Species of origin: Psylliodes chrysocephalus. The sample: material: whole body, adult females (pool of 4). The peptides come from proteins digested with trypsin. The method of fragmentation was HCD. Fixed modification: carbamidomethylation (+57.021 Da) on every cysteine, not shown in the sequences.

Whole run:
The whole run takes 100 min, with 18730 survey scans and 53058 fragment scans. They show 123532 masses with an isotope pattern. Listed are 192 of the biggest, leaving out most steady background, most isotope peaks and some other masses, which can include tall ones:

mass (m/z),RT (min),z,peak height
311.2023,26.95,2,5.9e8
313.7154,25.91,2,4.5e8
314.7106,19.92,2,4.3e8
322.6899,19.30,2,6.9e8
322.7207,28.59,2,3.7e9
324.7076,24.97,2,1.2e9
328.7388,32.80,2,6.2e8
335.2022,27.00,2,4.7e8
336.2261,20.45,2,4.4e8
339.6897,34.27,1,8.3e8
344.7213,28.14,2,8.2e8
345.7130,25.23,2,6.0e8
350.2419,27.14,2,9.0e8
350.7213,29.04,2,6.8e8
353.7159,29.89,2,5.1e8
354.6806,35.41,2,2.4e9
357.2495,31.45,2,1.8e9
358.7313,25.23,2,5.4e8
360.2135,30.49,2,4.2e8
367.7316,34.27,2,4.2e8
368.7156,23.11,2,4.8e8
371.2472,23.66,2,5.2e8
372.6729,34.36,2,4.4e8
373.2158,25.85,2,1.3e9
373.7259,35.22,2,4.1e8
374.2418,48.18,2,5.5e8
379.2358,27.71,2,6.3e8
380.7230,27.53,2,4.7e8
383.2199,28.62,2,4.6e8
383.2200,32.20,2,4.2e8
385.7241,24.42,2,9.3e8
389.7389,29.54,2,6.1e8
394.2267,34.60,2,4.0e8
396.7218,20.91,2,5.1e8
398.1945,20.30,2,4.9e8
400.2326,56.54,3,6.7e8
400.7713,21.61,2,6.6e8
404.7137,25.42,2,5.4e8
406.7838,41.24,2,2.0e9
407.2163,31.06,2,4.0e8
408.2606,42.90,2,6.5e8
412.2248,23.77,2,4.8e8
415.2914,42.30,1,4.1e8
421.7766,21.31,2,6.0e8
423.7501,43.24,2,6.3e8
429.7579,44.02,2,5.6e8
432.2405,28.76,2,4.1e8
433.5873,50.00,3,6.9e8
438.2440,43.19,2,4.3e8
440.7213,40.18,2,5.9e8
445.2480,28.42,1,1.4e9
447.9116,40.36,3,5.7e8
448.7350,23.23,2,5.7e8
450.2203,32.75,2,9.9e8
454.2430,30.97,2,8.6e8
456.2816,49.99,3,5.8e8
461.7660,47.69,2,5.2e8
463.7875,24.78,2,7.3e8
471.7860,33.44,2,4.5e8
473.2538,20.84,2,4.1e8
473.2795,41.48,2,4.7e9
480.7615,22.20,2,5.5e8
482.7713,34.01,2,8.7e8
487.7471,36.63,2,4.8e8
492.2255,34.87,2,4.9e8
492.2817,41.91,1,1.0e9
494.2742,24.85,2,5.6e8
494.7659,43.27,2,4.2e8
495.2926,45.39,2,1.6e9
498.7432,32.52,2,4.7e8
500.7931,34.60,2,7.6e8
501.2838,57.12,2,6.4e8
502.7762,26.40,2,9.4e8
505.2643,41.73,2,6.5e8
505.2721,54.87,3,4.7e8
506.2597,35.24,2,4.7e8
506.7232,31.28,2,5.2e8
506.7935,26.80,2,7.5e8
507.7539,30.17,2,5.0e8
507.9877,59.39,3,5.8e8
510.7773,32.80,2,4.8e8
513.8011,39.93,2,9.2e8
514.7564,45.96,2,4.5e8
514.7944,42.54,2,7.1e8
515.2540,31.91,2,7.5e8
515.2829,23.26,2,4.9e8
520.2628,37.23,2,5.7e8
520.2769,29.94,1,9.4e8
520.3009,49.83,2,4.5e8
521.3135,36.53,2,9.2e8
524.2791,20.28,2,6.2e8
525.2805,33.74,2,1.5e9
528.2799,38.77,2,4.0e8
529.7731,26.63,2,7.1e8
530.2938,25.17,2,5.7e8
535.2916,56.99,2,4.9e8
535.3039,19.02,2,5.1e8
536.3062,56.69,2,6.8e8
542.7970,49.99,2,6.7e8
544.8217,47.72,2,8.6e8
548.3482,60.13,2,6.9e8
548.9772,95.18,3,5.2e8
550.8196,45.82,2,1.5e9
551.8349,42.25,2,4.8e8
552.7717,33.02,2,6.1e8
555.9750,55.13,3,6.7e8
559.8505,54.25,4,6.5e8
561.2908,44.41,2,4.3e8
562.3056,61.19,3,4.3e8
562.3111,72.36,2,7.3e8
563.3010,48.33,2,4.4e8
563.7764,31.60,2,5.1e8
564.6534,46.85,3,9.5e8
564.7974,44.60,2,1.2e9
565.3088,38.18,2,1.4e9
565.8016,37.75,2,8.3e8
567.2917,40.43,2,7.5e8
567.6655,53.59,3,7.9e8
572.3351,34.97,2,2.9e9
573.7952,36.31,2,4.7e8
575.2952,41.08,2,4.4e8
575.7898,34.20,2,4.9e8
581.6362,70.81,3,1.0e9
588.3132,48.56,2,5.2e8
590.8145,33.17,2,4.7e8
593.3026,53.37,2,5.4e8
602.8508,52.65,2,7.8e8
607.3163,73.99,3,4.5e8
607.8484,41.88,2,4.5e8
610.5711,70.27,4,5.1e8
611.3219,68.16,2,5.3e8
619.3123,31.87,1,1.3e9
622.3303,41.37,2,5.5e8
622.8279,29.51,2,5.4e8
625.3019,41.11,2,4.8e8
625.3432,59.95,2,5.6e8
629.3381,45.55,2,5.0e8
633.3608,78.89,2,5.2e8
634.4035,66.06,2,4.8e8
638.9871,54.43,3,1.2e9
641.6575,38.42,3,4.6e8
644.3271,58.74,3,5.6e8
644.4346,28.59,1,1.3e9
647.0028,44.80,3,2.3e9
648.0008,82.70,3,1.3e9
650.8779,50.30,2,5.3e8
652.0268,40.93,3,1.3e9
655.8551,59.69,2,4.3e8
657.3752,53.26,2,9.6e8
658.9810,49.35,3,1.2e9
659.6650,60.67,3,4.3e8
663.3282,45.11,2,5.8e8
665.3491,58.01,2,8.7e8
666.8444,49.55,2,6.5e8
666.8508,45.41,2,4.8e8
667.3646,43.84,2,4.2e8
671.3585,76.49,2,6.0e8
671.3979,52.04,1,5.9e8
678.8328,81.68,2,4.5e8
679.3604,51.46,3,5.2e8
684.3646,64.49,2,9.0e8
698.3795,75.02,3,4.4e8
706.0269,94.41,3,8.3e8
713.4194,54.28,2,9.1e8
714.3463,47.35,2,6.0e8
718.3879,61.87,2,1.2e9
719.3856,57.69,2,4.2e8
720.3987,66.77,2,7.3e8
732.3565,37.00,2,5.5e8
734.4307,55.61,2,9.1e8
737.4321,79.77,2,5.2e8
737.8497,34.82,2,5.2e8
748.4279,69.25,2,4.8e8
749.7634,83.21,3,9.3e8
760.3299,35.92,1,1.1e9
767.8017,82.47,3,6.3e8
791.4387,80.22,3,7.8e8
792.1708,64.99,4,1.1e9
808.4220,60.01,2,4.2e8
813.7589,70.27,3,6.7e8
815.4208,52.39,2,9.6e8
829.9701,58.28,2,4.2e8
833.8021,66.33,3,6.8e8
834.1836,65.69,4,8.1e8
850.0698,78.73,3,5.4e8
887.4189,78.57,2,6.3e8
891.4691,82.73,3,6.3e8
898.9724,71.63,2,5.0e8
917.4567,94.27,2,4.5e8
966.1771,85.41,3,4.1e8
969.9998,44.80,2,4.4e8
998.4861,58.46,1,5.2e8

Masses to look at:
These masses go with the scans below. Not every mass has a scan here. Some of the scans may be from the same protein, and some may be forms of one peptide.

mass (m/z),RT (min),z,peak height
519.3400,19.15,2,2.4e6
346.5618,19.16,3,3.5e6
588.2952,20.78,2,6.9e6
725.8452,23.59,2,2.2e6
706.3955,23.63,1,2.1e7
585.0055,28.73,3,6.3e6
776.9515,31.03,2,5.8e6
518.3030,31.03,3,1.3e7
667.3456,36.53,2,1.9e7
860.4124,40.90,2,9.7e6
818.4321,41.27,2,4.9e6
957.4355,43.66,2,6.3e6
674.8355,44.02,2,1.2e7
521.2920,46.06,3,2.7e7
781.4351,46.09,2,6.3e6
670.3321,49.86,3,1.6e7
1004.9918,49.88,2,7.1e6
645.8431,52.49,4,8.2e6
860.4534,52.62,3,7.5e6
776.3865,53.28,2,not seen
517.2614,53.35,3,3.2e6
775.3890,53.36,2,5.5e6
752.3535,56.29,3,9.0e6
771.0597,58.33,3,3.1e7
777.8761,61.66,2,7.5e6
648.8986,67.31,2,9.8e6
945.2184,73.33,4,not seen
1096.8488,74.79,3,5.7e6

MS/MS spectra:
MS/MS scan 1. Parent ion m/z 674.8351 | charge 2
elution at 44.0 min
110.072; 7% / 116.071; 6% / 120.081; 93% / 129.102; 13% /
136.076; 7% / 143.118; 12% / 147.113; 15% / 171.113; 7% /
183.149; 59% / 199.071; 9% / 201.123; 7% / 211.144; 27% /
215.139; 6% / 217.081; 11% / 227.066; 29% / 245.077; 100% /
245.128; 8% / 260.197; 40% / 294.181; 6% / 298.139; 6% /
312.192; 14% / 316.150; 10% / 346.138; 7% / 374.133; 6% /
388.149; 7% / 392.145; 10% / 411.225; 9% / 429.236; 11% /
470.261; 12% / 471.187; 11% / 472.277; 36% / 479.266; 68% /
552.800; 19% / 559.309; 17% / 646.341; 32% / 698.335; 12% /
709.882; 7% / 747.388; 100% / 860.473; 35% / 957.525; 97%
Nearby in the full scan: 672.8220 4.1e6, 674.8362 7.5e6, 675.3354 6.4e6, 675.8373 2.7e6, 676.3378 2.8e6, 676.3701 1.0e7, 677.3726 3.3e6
Peak assignments: 147.113 y1, 260.197 y2, 472.277 y4, 559.309 y5, 646.341 y6, 747.388 y7, 860.473 y8, 957.525 y9, 479.266 y9^2, 552.800 y10^2, 245.077 b2, 392.145 b3, 129.102 y1-H2O, 470.261 y9-H2O^2, 227.066 b2-H2O, 374.133 b3-H2O, 471.187 b4-H2O, 217.081 a2, 183.149 internal PI-CO, 211.144 internal PI, 215.139 internal IT, 245.128 internal FP, 294.181 internal PIT-H2O, 312.192 internal PIT, 120.081 imm F
Top candidate: EDFPITSSPDLK (near certain, 99%)

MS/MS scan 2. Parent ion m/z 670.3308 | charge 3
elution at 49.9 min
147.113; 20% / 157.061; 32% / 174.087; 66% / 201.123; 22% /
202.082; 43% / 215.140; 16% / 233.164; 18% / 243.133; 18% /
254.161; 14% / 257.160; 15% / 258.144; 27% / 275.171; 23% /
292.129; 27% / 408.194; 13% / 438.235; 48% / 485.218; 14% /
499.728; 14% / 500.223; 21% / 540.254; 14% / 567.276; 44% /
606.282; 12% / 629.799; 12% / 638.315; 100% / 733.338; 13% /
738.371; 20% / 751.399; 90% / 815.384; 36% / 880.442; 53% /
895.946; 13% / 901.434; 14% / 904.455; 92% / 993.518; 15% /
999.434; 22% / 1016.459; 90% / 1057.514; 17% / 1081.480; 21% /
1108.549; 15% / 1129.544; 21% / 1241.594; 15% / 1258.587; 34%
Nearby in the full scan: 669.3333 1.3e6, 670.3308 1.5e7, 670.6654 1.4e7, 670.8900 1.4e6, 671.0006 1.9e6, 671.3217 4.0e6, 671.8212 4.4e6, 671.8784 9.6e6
Peak assignments: 147.113 y1, 275.171 y2, 438.235 y3, 567.276 y4, 638.315 y5, 751.399 y6, 880.442 y7, 993.518 y8, 1108.549 y9, 904.455 y14^2, 202.082 b2, 738.371 b6, 901.434 b7, 1016.459 b8, 1129.544 b9, 1258.587 b10, 629.799 b10^2, 257.160 y2-H2O, 258.144 y2-NH3, 895.946 y14-NH3^2, 999.434 b8-NH3, 499.728 b8-H2O^2, 500.223 b8-NH3^2, 174.087 a2, 215.140 internal LE-CO, 243.133 internal LE, 254.161 internal PR, 292.129 internal YQ, 815.384 internal PRPWYD
Top candidate: NSPRPWYDLELAEYQK (near certain, 99%)

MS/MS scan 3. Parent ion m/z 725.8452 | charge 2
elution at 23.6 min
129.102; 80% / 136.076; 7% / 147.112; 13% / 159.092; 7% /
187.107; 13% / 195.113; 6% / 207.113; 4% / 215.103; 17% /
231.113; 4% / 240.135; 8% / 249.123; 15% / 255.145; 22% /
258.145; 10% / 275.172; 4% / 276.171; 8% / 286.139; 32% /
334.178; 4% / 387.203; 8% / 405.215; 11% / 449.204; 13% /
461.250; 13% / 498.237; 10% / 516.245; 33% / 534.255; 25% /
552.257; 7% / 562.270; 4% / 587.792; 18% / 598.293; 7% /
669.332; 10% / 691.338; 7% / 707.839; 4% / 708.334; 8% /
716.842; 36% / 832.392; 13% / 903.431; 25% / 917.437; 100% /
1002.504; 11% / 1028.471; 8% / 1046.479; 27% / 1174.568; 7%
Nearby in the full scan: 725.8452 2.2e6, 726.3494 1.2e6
Peak assignments: 147.112 y1, 275.172 y2, 461.250 y3, 691.338 y5, 917.437 y7, 1046.479 y8, 1174.568 y9, 587.792 y9^2, 405.215 b3, 534.255 b4, 129.102 y1-H2O, 258.145 y2-NH3, 1028.471 y8-H2O, 387.203 b3-H2O, 516.245 b4-H2O, 249.123 a2, 716.842 parent-H2O^2, 276.171 internal FK, 159.092 imm W
Top candidate: EFKEPETEWQK (near certain, 99%)

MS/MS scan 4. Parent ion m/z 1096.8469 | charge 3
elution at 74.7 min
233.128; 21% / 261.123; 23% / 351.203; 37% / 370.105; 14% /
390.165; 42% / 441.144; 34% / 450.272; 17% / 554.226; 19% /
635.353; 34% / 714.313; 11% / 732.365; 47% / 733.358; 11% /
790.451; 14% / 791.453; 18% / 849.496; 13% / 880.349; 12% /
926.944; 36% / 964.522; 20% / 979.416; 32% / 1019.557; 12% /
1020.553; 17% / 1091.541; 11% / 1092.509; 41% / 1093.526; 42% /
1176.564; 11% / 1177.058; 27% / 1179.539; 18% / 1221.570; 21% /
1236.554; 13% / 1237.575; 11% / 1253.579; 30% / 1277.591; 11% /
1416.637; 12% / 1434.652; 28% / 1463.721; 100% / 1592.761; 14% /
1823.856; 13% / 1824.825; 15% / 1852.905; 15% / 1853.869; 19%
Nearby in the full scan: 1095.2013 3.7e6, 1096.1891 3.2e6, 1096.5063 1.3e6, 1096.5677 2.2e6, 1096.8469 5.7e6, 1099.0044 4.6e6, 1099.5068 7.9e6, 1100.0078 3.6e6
Peak assignments: nothing assigned
Top candidate: unknown

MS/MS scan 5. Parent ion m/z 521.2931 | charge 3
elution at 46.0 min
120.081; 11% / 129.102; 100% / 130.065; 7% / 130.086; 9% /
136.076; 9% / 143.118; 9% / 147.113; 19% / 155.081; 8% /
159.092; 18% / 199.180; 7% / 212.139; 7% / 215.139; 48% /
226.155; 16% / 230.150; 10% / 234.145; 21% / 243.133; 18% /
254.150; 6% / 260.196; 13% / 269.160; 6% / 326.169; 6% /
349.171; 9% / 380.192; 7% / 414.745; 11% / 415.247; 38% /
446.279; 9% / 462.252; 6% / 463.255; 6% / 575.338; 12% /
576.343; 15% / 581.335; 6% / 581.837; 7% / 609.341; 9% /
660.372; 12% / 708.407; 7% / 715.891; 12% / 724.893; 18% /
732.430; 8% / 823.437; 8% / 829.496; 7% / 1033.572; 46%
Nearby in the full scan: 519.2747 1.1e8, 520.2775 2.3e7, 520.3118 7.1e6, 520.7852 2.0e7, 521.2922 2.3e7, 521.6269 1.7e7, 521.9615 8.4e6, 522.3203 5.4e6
Peak assignments: 147.113 y1, 260.196 y2, 446.279 y3, 609.341 y4, 708.407 y5, 823.437 y6, 1033.572 y8, 581.335 y9^2, 660.372 y11^2, 724.893 y12^2, 243.133 b2, 129.102 y1-H2O, 130.086 y1-NH3, 715.891 y12-H2O^2, 215.139 a2, 212.139 internal TK-H2O, 226.155 internal KP, 230.150 internal TK, 326.169 internal PID, 136.076 imm Y, 159.092 imm W, 581.837 y9^2 iso1
Top candidate: IEGTKPIDVYWLK (near certain, 99%)

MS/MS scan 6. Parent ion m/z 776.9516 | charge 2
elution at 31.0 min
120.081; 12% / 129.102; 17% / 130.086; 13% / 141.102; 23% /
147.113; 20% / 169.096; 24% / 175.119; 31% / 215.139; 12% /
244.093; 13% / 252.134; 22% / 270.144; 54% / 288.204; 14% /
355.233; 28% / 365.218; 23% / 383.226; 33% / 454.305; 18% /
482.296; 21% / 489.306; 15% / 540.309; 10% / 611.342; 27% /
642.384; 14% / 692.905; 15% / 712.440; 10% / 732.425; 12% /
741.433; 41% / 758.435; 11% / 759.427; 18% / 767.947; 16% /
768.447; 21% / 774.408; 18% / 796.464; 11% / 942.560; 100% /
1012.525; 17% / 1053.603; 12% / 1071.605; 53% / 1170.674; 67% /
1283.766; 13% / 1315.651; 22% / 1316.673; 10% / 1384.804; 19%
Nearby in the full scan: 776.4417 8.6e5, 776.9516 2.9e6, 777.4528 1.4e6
Peak assignments: 147.113 y1, 489.306 y4, 732.425 y6, 942.560 y8, 1071.605 y9, 1170.674 y10, 1283.766 y11, 642.384 y11^2, 1384.804 y12, 692.905 y12^2, 741.433 y13^2, 169.096 b2, 270.144 b3, 383.226 b4, 482.296 b5, 611.342 b6, 129.102 y1-H2O, 130.086 y1-NH3, 1053.603 y9-H2O, 252.134 b3-H2O, 365.218 b4-H2O, 141.102 a2, 355.233 a4, 454.305 a5, 767.947 parent-H2O^2, 768.447 parent-NH3^2, 215.139 internal TI, 244.093 internal DQ
Top candidate: APTIVEPLKDQTIK (near certain, 99%)

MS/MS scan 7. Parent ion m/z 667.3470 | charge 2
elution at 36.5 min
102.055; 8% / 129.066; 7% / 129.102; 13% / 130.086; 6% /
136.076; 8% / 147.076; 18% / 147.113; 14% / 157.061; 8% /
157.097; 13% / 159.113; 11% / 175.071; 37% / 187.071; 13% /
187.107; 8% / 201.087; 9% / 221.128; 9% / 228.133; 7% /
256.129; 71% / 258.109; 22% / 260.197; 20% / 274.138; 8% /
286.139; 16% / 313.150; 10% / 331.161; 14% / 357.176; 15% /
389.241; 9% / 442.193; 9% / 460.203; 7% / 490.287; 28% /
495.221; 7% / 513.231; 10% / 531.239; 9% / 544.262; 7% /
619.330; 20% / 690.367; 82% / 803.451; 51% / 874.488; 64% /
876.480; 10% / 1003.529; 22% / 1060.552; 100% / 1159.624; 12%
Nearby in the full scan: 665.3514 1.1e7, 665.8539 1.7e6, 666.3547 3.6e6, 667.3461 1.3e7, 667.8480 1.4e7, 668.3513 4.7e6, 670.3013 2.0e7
Peak assignments: 147.113 y1, 260.197 y2, 389.241 y3, 490.287 y4, 619.330 y5, 690.367 y6, 803.451 y7, 874.488 y8, 1003.529 y9, 1060.552 y10, 1159.624 y11, 175.071 b2, 274.138 b3, 331.161 b4, 460.203 b5, 531.239 b6, 129.102 y1-H2O, 130.086 y1-NH3, 157.061 b2-H2O, 256.129 b3-H2O, 313.150 b4-H2O, 442.193 b5-H2O, 513.231 b6-H2O, 147.076 a2, 157.097 internal VG, 159.113 internal SV-CO, 187.071 internal GE, 187.107 internal SV, 201.087 internal EA, 258.109 internal GEA, 286.139 internal VGE, 357.176 internal VGEA, 102.055 imm E
Top candidate: SSVGEAIAETELK (near certain, 99%)

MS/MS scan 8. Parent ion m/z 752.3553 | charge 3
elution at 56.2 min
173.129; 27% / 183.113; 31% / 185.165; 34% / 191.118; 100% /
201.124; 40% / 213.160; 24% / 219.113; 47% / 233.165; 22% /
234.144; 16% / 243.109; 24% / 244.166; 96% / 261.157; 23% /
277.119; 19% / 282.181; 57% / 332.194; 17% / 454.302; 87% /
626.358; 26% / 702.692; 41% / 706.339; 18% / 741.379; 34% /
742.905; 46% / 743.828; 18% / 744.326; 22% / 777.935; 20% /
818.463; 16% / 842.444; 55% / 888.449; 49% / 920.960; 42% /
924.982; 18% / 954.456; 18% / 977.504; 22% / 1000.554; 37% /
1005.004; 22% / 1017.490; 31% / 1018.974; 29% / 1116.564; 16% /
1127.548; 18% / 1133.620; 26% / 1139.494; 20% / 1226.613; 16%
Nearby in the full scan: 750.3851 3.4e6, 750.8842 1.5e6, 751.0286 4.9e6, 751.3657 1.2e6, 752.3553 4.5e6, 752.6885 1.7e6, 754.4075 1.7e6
Peak assignments: 244.166 y2, 454.302 y4, 626.358 y6, 741.379 y7, 888.449 y8, 1017.490 y9, 1116.564 y10, 954.456 y17^2, 1018.974 y18^2, 219.113 b2, 1139.494 b10, 191.118 a2, 277.119 internal FE
Top candidate: AFENDSAKFEVEFDGDPLPK (very likely, 90%)

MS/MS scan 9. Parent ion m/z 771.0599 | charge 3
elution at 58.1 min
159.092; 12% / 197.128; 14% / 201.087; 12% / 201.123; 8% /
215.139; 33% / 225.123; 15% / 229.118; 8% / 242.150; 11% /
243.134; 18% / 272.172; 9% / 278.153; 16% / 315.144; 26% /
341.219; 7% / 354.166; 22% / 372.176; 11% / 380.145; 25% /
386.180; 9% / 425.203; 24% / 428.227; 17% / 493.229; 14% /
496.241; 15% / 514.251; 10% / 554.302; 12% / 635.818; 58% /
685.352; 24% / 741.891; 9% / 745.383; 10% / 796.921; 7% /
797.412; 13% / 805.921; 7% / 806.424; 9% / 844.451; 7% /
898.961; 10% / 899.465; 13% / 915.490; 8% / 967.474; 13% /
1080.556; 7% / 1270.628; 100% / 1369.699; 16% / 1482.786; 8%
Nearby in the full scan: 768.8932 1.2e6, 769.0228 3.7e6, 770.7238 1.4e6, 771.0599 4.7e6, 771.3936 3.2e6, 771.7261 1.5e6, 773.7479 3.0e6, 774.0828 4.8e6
Peak assignments: 272.172 y2, 745.383 y6, 844.451 y7, 915.490 y8, 1270.628 y11, 635.818 y11^2, 1369.699 y12, 685.352 y12^2, 1482.786 y13, 741.891 y13^2, 805.921 y14^2, 898.961 y15^2, 243.134 b2, 372.176 b3, 514.251 b5, 796.921 y14-H2O^2, 797.412 y14-NH3^2, 225.123 b2-H2O, 354.166 b3-H2O, 425.203 b4-H2O, 496.241 b5-H2O, 215.139 a2, 197.128 internal VP, 201.087 internal EA, 201.123 internal VE-CO, 229.118 internal VE, 242.150 internal QI, 315.144 internal WQ, 341.219 internal QIV, 386.180 internal AWQ, 428.227 internal WQI, 159.092 imm W, 806.424 y14^2 iso1, 899.465 y15^2 iso1
Top candidate: ELEAAWQIVPEEAVEESKPR isolated at M+1 (near certain, 99%)

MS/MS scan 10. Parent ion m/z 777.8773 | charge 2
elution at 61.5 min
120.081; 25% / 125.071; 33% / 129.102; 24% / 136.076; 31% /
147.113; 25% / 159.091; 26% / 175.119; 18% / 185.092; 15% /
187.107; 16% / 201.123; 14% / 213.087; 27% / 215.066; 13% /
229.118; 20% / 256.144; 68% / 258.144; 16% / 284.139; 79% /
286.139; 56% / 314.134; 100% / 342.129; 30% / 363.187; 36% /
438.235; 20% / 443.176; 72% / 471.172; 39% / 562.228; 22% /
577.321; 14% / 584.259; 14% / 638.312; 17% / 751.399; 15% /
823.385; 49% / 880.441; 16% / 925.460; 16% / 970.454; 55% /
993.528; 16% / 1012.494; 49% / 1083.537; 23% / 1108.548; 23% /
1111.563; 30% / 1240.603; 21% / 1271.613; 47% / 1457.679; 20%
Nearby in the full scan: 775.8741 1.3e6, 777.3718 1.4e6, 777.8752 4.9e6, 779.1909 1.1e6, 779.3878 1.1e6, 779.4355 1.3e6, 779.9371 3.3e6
Against scan 2, the neutral mass is about 454.23 Da lighter. Shared peaks include scan 2's y1, y3, y5, y6, y7, y8 and y9. Shifted by that mass: scan 2's b6 to 284.139 (b2 here), b8 to 562.228 (b4 here).
Peak assignments: 147.113 y1, 438.235 y3, 638.312 y5, 751.399 y6, 880.441 y7, 993.528 y8, 1108.548 y9, 1271.613 y10, 1457.679 y11, 284.139 b2, 562.228 b4, 129.102 y1-H2O, 258.144 y2-NH3, 256.144 a2, 136.076 imm Y, 159.091 imm W
Top candidate: PWYDLELAEYQK (near certain, 99%)

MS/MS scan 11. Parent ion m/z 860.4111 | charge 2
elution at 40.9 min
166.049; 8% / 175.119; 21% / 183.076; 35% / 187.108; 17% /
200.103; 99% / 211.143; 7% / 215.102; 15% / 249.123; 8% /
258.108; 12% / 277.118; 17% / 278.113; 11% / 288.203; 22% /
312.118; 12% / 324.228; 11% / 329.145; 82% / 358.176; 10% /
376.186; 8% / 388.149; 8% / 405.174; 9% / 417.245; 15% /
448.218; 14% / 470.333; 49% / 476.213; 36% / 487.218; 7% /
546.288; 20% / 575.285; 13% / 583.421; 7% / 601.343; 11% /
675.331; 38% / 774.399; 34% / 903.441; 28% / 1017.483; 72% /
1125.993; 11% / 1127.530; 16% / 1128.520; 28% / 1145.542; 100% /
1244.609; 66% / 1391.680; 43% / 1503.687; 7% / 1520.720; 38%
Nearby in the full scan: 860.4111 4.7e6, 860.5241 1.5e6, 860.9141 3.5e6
Peak assignments: 175.119 y1, 288.203 y2, 417.245 y3, 546.288 y4, 675.331 y5, 774.399 y6, 903.441 y7, 1017.483 y8, 1145.542 y9, 1244.609 y10, 1391.680 y11, 1520.720 y12, 200.103 b2, 329.145 b3, 476.213 b4, 575.285 b5, 1127.530 y9-H2O, 1128.520 y9-NH3, 1503.687 y12-NH3, 183.076 b2-NH3, 312.118 b3-NH3, 448.218 a4, 249.123 internal EF-CO, 258.108 internal QE, 277.118 internal EF, 358.176 internal EFV-H2O, 376.186 internal EFV, 405.174 internal QEF
Top candidate: AQEFVQNEVEEEIR (near certain, 99%)

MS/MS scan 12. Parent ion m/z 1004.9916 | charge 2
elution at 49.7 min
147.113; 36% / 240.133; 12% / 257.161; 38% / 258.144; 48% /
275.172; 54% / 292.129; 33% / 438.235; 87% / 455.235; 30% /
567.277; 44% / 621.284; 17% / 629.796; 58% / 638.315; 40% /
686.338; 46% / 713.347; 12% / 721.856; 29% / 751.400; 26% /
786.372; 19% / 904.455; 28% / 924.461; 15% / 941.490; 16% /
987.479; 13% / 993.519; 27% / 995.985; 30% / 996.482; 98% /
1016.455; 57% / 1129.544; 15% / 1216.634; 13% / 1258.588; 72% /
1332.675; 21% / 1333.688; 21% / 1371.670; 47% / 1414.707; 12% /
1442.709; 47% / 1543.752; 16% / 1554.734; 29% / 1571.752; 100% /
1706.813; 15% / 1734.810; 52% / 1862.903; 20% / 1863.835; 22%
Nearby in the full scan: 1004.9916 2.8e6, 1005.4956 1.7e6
The same neutral mass as scan 2, at another charge and at about the same time. Shared peaks include scan 2's y1, y2, y3, y4, y5, y6, y8 and y14^2.
Peak assignments: 147.113 y1, 275.172 y2, 438.235 y3, 567.277 y4, 638.315 y5, 751.400 y6, 993.519 y8, 1554.734 y12, 904.455 y14^2, 455.235 b4, 1016.455 b8, 1129.544 b9, 1258.588 b10, 629.796 b10^2, 1371.670 b11, 686.338 b11^2, 1442.709 b12, 721.856 b12^2, 1571.752 b13, 786.372 b13^2, 1734.810 b14, 257.161 y2-H2O, 258.144 y2-NH3, 621.284 y5-NH3, 713.347 b12-NH3^2, 1414.707 a12, 1543.752 a13, 1706.813 a14, 995.985 parent-H2O^2, 996.482 parent-NH3^2, 292.129 internal YQ
Top candidate: NSPRPWYDLELAEYQK (near certain, 99%)

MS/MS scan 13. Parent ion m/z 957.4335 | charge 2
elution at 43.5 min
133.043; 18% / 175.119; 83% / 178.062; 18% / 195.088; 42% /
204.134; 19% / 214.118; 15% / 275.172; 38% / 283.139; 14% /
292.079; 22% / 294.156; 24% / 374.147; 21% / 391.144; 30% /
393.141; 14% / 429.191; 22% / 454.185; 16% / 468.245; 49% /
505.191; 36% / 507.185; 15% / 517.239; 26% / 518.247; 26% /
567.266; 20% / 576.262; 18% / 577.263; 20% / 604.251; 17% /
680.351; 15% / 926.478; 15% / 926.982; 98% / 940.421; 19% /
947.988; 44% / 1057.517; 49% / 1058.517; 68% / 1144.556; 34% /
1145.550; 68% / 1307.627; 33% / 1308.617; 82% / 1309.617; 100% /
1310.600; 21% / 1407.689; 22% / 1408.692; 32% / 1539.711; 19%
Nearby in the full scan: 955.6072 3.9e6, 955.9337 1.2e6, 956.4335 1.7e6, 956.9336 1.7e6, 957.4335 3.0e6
Peak assignments: nothing assigned
Top candidate: no reliable match

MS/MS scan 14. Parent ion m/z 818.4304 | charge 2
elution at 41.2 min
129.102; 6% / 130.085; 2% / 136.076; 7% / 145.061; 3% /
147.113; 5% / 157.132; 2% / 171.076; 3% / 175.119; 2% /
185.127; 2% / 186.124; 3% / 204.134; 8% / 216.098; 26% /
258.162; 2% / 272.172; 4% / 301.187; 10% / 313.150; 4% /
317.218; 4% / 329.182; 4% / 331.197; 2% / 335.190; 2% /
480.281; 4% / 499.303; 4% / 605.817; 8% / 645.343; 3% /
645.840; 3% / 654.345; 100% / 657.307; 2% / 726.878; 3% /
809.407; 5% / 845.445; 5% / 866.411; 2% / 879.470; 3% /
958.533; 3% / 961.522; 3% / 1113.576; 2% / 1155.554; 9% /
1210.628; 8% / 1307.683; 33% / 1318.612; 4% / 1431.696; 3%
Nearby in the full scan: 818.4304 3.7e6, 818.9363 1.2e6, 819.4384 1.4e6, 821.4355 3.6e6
Peak assignments: 147.113 y1, 335.190 y3, 879.470 y8, 1113.576 y10, 1210.628 y11, 605.817 y11^2, 1307.683 y12, 654.345 y12^2, 145.061 b2, 216.098 b3, 329.182 b4, 129.102 y1-H2O, 130.085 y1-NH3, 645.343 y12-H2O^2, 301.187 a4, 157.132 internal AI-CO, 185.127 internal AI, 645.840 y12-H2O^2 iso1
Top candidate: SGAIPPSFTTTIQSTK (near certain, 99%)

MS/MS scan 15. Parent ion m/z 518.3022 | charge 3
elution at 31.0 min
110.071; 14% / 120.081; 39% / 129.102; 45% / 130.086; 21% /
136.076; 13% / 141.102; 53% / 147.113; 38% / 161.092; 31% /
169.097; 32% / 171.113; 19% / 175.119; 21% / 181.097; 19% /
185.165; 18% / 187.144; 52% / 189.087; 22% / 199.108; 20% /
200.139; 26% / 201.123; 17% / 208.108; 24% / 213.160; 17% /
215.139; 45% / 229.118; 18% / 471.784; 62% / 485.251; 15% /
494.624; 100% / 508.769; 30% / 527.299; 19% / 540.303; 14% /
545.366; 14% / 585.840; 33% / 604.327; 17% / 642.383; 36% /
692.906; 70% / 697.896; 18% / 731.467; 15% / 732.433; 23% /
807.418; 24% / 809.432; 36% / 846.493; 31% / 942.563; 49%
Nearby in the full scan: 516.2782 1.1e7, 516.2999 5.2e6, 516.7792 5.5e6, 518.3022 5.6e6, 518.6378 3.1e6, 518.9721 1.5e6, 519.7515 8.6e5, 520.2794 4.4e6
Same neutral mass as scan 6, at another charge and at about the same time. The peaks in common include that scan's b2, y1, y6, y8, y11^2 and y12^2.
Peak assignments: 147.113 y1, 604.327 y5, 732.433 y6, 942.563 y8, 471.784 y8^2, 585.840 y10^2, 642.383 y11^2, 692.906 y12^2, 494.624 y13^3, 169.097 b2, 129.102 y1-H2O, 130.086 y1-NH3, 527.299 y9-H2O^2, 141.102 a2, 540.303 internal PTIVE
Top candidate: APTIVEPLKDQTIK (near certain, 99%)

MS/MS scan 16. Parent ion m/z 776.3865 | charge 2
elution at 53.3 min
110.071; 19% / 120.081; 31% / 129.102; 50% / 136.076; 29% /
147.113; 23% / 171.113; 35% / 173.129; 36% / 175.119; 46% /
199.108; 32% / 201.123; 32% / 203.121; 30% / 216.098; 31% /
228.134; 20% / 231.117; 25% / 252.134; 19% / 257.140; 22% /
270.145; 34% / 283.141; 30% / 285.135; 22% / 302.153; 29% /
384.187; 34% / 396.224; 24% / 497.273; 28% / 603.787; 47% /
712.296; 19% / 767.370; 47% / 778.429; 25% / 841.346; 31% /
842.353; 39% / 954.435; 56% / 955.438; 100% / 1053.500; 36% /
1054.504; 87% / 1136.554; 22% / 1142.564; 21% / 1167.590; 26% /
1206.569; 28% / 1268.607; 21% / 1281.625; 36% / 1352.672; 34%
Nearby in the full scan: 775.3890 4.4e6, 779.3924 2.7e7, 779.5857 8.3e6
Peak assignments: 175.119 y1, 841.346 y6, 954.435 y7, 1053.500 y8, 199.108 b2, 270.145 b3, 384.187 b4, 497.273 b5, 252.134 b3-H2O, 171.113 a2, 283.141 internal PAN, 396.224 internal PANL, 136.076 imm Y, 842.353 y6 iso1, 955.438 y7 iso1, 1054.504 y8 iso1
Top candidate: TPANLVIEVYCDR isolated at M+2 (very likely, 85%)

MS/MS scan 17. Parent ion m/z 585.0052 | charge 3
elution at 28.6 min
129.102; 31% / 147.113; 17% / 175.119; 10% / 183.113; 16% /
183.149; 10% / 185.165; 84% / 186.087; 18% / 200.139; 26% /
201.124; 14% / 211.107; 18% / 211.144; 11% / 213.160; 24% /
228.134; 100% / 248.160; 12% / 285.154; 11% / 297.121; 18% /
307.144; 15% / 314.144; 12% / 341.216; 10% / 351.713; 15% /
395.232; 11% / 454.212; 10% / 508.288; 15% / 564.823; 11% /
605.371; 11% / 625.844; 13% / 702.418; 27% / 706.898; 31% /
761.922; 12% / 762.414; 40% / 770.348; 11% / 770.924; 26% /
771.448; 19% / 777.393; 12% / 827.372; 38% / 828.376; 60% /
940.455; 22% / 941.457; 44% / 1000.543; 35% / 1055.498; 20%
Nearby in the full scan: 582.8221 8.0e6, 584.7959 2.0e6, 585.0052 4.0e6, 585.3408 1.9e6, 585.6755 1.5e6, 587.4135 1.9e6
Peak assignments: 147.113 y1, 248.160 y2, 395.232 y3, 605.371 y5, 702.418 y6, 351.713 y6^2, 1000.543 y9, 564.823 y10^2, 706.898 y13^2, 770.924 y14^2, 213.160 b2, 341.216 b3, 129.102 y1-H2O, 761.922 y14-H2O^2, 762.414 y14-NH3^2, 508.288 b5-H2O, 185.165 a2, 183.149 internal PI-CO, 186.087 internal QG, 200.139 internal VQ-CO, 211.144 internal PI, 228.134 internal VQ, 285.154 internal VQG, 314.144 internal QGQ
Top candidate: LVQGQVKPSNPPIFTK (near certain, 99%)

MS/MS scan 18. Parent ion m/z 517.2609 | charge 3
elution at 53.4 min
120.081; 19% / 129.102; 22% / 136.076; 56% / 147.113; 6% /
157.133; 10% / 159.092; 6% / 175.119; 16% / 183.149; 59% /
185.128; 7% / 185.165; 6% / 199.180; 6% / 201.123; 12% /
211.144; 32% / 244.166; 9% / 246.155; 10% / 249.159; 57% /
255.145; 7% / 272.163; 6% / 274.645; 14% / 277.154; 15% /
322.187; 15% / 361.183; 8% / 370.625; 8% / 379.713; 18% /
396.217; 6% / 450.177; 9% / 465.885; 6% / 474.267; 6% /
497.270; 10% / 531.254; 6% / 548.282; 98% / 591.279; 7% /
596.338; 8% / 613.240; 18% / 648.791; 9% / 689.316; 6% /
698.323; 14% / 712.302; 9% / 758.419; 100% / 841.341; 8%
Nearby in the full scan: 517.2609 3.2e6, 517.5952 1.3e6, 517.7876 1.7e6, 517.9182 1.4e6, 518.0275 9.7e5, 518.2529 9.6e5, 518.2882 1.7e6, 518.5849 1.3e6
Peak assignments: 175.119 y1, 450.177 y3, 613.240 y4, 712.302 y5, 841.341 y6, 497.270 b5, 596.338 b6, 136.076 imm Y
Top candidate: TPANLVIEVYCDR (near certain, 99%)

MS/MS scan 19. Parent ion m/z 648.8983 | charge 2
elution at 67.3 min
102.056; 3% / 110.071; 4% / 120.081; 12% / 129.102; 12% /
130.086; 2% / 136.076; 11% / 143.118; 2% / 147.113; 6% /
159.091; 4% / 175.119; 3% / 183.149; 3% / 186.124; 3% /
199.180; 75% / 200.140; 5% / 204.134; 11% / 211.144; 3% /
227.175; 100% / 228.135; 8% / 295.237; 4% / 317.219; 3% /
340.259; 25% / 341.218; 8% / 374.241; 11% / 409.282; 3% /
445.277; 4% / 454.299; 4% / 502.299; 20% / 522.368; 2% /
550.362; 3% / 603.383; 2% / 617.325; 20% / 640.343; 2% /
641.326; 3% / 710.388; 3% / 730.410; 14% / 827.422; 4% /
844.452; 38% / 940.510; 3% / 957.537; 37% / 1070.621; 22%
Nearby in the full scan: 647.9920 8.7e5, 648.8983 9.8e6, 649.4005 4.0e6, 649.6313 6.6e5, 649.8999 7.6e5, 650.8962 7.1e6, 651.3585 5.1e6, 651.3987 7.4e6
Peak assignments: 147.113 y1, 204.134 y2, 317.219 y3, 374.241 y4, 445.277 y5, 502.299 y6, 617.325 y7, 730.410 y8, 844.452 y9, 957.537 y10, 1070.621 y11, 227.175 b2, 340.259 b3, 129.102 y1-H2O, 130.086 y1-NH3, 186.124 y2-H2O, 827.422 y9-NH3, 940.510 y10-NH3, 550.362 b5-NH3, 199.180 a2, 200.140 internal LN-CO, 228.135 internal LN, 341.218 internal ILN, 454.299 internal LILN
Top candidate: LLILNLDGAGLGK (near certain, 99%)

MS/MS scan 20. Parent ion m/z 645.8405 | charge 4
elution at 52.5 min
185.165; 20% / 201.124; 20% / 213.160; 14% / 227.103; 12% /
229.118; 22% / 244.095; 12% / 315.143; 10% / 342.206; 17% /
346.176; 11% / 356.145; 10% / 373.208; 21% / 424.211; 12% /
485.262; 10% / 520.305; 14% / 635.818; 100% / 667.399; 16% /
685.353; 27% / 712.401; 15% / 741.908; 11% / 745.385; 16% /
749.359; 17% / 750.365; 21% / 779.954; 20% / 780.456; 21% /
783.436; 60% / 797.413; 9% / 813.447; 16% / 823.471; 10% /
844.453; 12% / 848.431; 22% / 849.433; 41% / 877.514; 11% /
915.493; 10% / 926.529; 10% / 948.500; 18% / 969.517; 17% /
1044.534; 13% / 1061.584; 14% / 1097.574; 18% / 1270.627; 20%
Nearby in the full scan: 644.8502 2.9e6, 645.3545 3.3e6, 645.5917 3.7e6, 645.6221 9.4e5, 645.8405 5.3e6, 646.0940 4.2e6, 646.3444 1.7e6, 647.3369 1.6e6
Peak assignments: 745.385 y6, 844.453 y7, 915.493 y8, 1044.534 y9, 1270.627 y11, 635.818 y11^2, 424.211 y11^3, 685.353 y12^2, 712.401 b6, 783.436 b7, 969.517 b8, 485.262 b8^2, 1097.574 b9, 797.413 y14-NH3^2, 185.165 internal IV-CO, 201.124 internal VE-CO, 213.160 internal IV, 227.103 internal PE, 229.118 internal VE, 315.143 internal WQ, 356.145 internal PEE
Top candidate: IRELEAAWQIVPEEAVEESKPR isolated at M+1 (very likely, 90%)

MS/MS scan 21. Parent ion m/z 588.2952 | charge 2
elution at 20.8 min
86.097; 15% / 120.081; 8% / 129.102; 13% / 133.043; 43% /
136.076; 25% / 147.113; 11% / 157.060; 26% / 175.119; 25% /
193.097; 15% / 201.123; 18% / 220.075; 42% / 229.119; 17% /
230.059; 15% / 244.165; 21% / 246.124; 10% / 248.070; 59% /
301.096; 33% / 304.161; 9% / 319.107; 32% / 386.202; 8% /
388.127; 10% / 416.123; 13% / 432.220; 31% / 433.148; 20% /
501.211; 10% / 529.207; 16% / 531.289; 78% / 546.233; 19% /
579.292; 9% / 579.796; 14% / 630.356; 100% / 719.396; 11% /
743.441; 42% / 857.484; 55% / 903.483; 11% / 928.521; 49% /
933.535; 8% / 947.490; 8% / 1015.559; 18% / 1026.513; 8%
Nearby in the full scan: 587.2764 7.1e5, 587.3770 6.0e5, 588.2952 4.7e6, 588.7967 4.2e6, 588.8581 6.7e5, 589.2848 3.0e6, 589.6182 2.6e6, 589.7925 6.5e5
Peak assignments: 175.119 y1, 304.161 y2, 432.220 y3, 531.289 y4, 630.356 y5, 743.441 y6, 857.484 y7, 928.521 y8, 1015.559 y9, 248.070 b2, 319.107 b3, 433.148 b4, 546.233 b5, 230.059 b2-H2O, 301.096 b3-H2O, 416.123 b4-NH3, 529.207 b5-NH3, 133.043 a1, 220.075 a2, 579.292 parent-H2O^2, 386.202 internal SANL, 86.097 imm L/I
Top candidate: CSANLVVQER (near certain, 99%)

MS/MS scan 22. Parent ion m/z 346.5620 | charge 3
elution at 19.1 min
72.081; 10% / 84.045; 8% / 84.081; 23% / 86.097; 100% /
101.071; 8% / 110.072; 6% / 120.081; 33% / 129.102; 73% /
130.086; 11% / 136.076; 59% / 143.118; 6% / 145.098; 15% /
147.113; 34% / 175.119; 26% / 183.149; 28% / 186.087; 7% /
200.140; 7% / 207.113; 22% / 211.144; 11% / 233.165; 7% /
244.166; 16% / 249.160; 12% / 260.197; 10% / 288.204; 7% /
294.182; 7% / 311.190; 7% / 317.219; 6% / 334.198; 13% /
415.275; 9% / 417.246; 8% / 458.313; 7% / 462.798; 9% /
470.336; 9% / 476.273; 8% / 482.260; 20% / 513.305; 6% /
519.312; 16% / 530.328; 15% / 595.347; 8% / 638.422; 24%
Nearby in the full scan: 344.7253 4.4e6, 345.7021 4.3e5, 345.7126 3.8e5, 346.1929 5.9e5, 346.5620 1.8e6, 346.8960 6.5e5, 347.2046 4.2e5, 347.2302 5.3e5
Peak assignments: 147.113 y1, 260.197 y2, 470.336 y4, 638.422 y6, 462.798 y9^2, 249.160 b5^2, 129.102 y1-H2O, 130.086 y1-NH3, 244.166 a3, 84.081 imm K-NH3, 86.097 imm L/I
Top candidate: ISAKPAPIIK (near certain, 99%)

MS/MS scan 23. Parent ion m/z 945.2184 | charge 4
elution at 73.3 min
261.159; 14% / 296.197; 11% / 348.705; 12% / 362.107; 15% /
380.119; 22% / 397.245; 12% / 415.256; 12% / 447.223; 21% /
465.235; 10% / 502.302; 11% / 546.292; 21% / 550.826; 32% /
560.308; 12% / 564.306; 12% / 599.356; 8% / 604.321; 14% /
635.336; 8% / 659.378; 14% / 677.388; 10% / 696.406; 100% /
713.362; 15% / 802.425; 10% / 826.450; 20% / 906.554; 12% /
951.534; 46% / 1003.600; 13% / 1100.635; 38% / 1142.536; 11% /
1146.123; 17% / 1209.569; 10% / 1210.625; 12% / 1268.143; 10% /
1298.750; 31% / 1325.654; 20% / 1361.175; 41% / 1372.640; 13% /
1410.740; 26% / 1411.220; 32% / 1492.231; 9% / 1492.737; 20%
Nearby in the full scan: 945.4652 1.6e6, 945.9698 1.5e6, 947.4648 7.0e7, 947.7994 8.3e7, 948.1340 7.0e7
Peak assignments: nothing assigned
Top candidate: no peptide assigned

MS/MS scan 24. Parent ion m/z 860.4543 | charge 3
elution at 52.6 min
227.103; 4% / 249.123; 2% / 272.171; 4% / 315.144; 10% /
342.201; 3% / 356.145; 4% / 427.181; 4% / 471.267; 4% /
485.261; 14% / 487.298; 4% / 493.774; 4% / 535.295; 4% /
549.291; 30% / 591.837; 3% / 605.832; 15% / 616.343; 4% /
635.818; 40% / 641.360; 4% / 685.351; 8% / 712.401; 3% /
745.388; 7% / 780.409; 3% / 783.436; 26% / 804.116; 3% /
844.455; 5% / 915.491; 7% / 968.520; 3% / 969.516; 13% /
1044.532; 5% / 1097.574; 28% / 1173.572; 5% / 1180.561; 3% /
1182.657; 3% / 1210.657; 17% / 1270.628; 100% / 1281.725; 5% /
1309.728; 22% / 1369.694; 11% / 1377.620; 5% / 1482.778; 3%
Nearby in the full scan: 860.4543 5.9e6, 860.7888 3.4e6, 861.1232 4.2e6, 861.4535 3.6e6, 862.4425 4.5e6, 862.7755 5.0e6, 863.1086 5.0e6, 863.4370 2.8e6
Peak assignments: 272.171 y2, 487.298 y4, 616.343 y5, 745.388 y6, 844.455 y7, 915.491 y8, 1044.532 y9, 1173.572 y10, 1270.628 y11, 635.818 y11^2, 1369.694 y12, 685.351 y12^2, 1482.778 y13, 641.360 b5, 712.401 b6, 783.436 b7, 969.516 b8, 485.261 b8^2, 1097.574 b9, 549.291 b9^2, 1210.657 b10, 605.832 b10^2, 1309.728 b11, 1182.657 a10, 1281.725 a11, 227.103 internal PE, 315.144 internal WQ, 356.145 internal PEE, 427.181 internal PEEA
Top candidate: IRELEAAWQIVPEEAVEESKPR (near certain, 99%)

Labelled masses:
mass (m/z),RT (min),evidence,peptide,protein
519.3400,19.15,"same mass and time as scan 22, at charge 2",ISAKPAPIIK,Titin (A0A9P0D1M7)
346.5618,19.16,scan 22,ISAKPAPIIK,Titin (A0A9P0D1M7)
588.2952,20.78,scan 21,CSANLVVQER,Titin (A0A9P0D1M7)
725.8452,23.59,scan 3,EFKEPETEWQK,Titin (A0A9P0D1M7)
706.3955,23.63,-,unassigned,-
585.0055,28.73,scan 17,LVQGQVKPSNPPIFTK,Titin (A0A9P0D1M7)
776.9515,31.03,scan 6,APTIVEPLKDQTIK,Titin (A0A9P0D1M7)
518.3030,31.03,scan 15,APTIVEPLKDQTIK,Titin (A0A9P0D1M7)
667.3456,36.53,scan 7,SSVGEAIAETELK,Titin (A0A9P0D1M7)
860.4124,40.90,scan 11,AQEFVQNEVEEEIR,Titin (A0A9P0D1M7)
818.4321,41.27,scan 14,SGAIPPSFTTTIQSTK,Titin (A0A9P0D1M7)
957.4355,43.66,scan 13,unassigned,-
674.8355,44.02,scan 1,EDFPITSSPDLK,Titin (A0A9P0D1M7)
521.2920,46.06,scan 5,IEGTKPIDVYWLK,Titin (A0A9P0D1M7)
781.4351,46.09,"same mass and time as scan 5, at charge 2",IEGTKPIDVYWLK,Titin (A0A9P0D1M7)
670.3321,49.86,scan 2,NSPRPWYDLELAEYQK,Titin (A0A9P0D1M7)
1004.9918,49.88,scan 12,NSPRPWYDLELAEYQK,Titin (A0A9P0D1M7)
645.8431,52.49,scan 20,IRELEAAWQIVPEEAVEESKPR isolated at M+1,Titin (A0A9P0D1M7)
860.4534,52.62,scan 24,IRELEAAWQIVPEEAVEESKPR,Titin (A0A9P0D1M7)
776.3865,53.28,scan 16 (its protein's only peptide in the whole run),TPANLVIEVYCDR isolated at M+2,Uncharacterized protein (A0A9P0GIQ6) (rests on one peptide)
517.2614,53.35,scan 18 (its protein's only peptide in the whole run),TPANLVIEVYCDR,Uncharacterized protein (A0A9P0GIQ6) (rests on one peptide)
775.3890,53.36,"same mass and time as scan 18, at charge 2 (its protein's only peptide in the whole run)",TPANLVIEVYCDR,Uncharacterized protein (A0A9P0GIQ6) (rests on one peptide)
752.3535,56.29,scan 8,AFENDSAKFEVEFDGDPLPK,Titin (A0A9P0D1M7)
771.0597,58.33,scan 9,ELEAAWQIVPEEAVEESKPR isolated at M+1,Titin (A0A9P0D1M7)
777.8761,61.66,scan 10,PWYDLELAEYQK,Titin (A0A9P0D1M7)
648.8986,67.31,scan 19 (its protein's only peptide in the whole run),LLILNLDGAGLGK,Uncharacterized protein (A0A9P0G6F8) (rests on one peptide)
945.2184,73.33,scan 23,unassigned,-
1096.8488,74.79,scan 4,unassigned,-

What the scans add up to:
- Scans 1, 2, 3, 5, 6, 7, 8, 9, 10, 11, 12, 14, 15, 17, 20, 21, 22 and 24: 15 peptides of Titin (PSYICH_LOCUS13344, A0A9P0D1M7). These scans cover residues 4048-4069, 4147-4159, 4173-4188, 4222-4232, 4330-4343, 4403-4418, 4425-4444, 4450-4461, 4497-4506, 4512-4527, 4540-4552, 4626-4639 and 4650-4659 of its 4818 residues.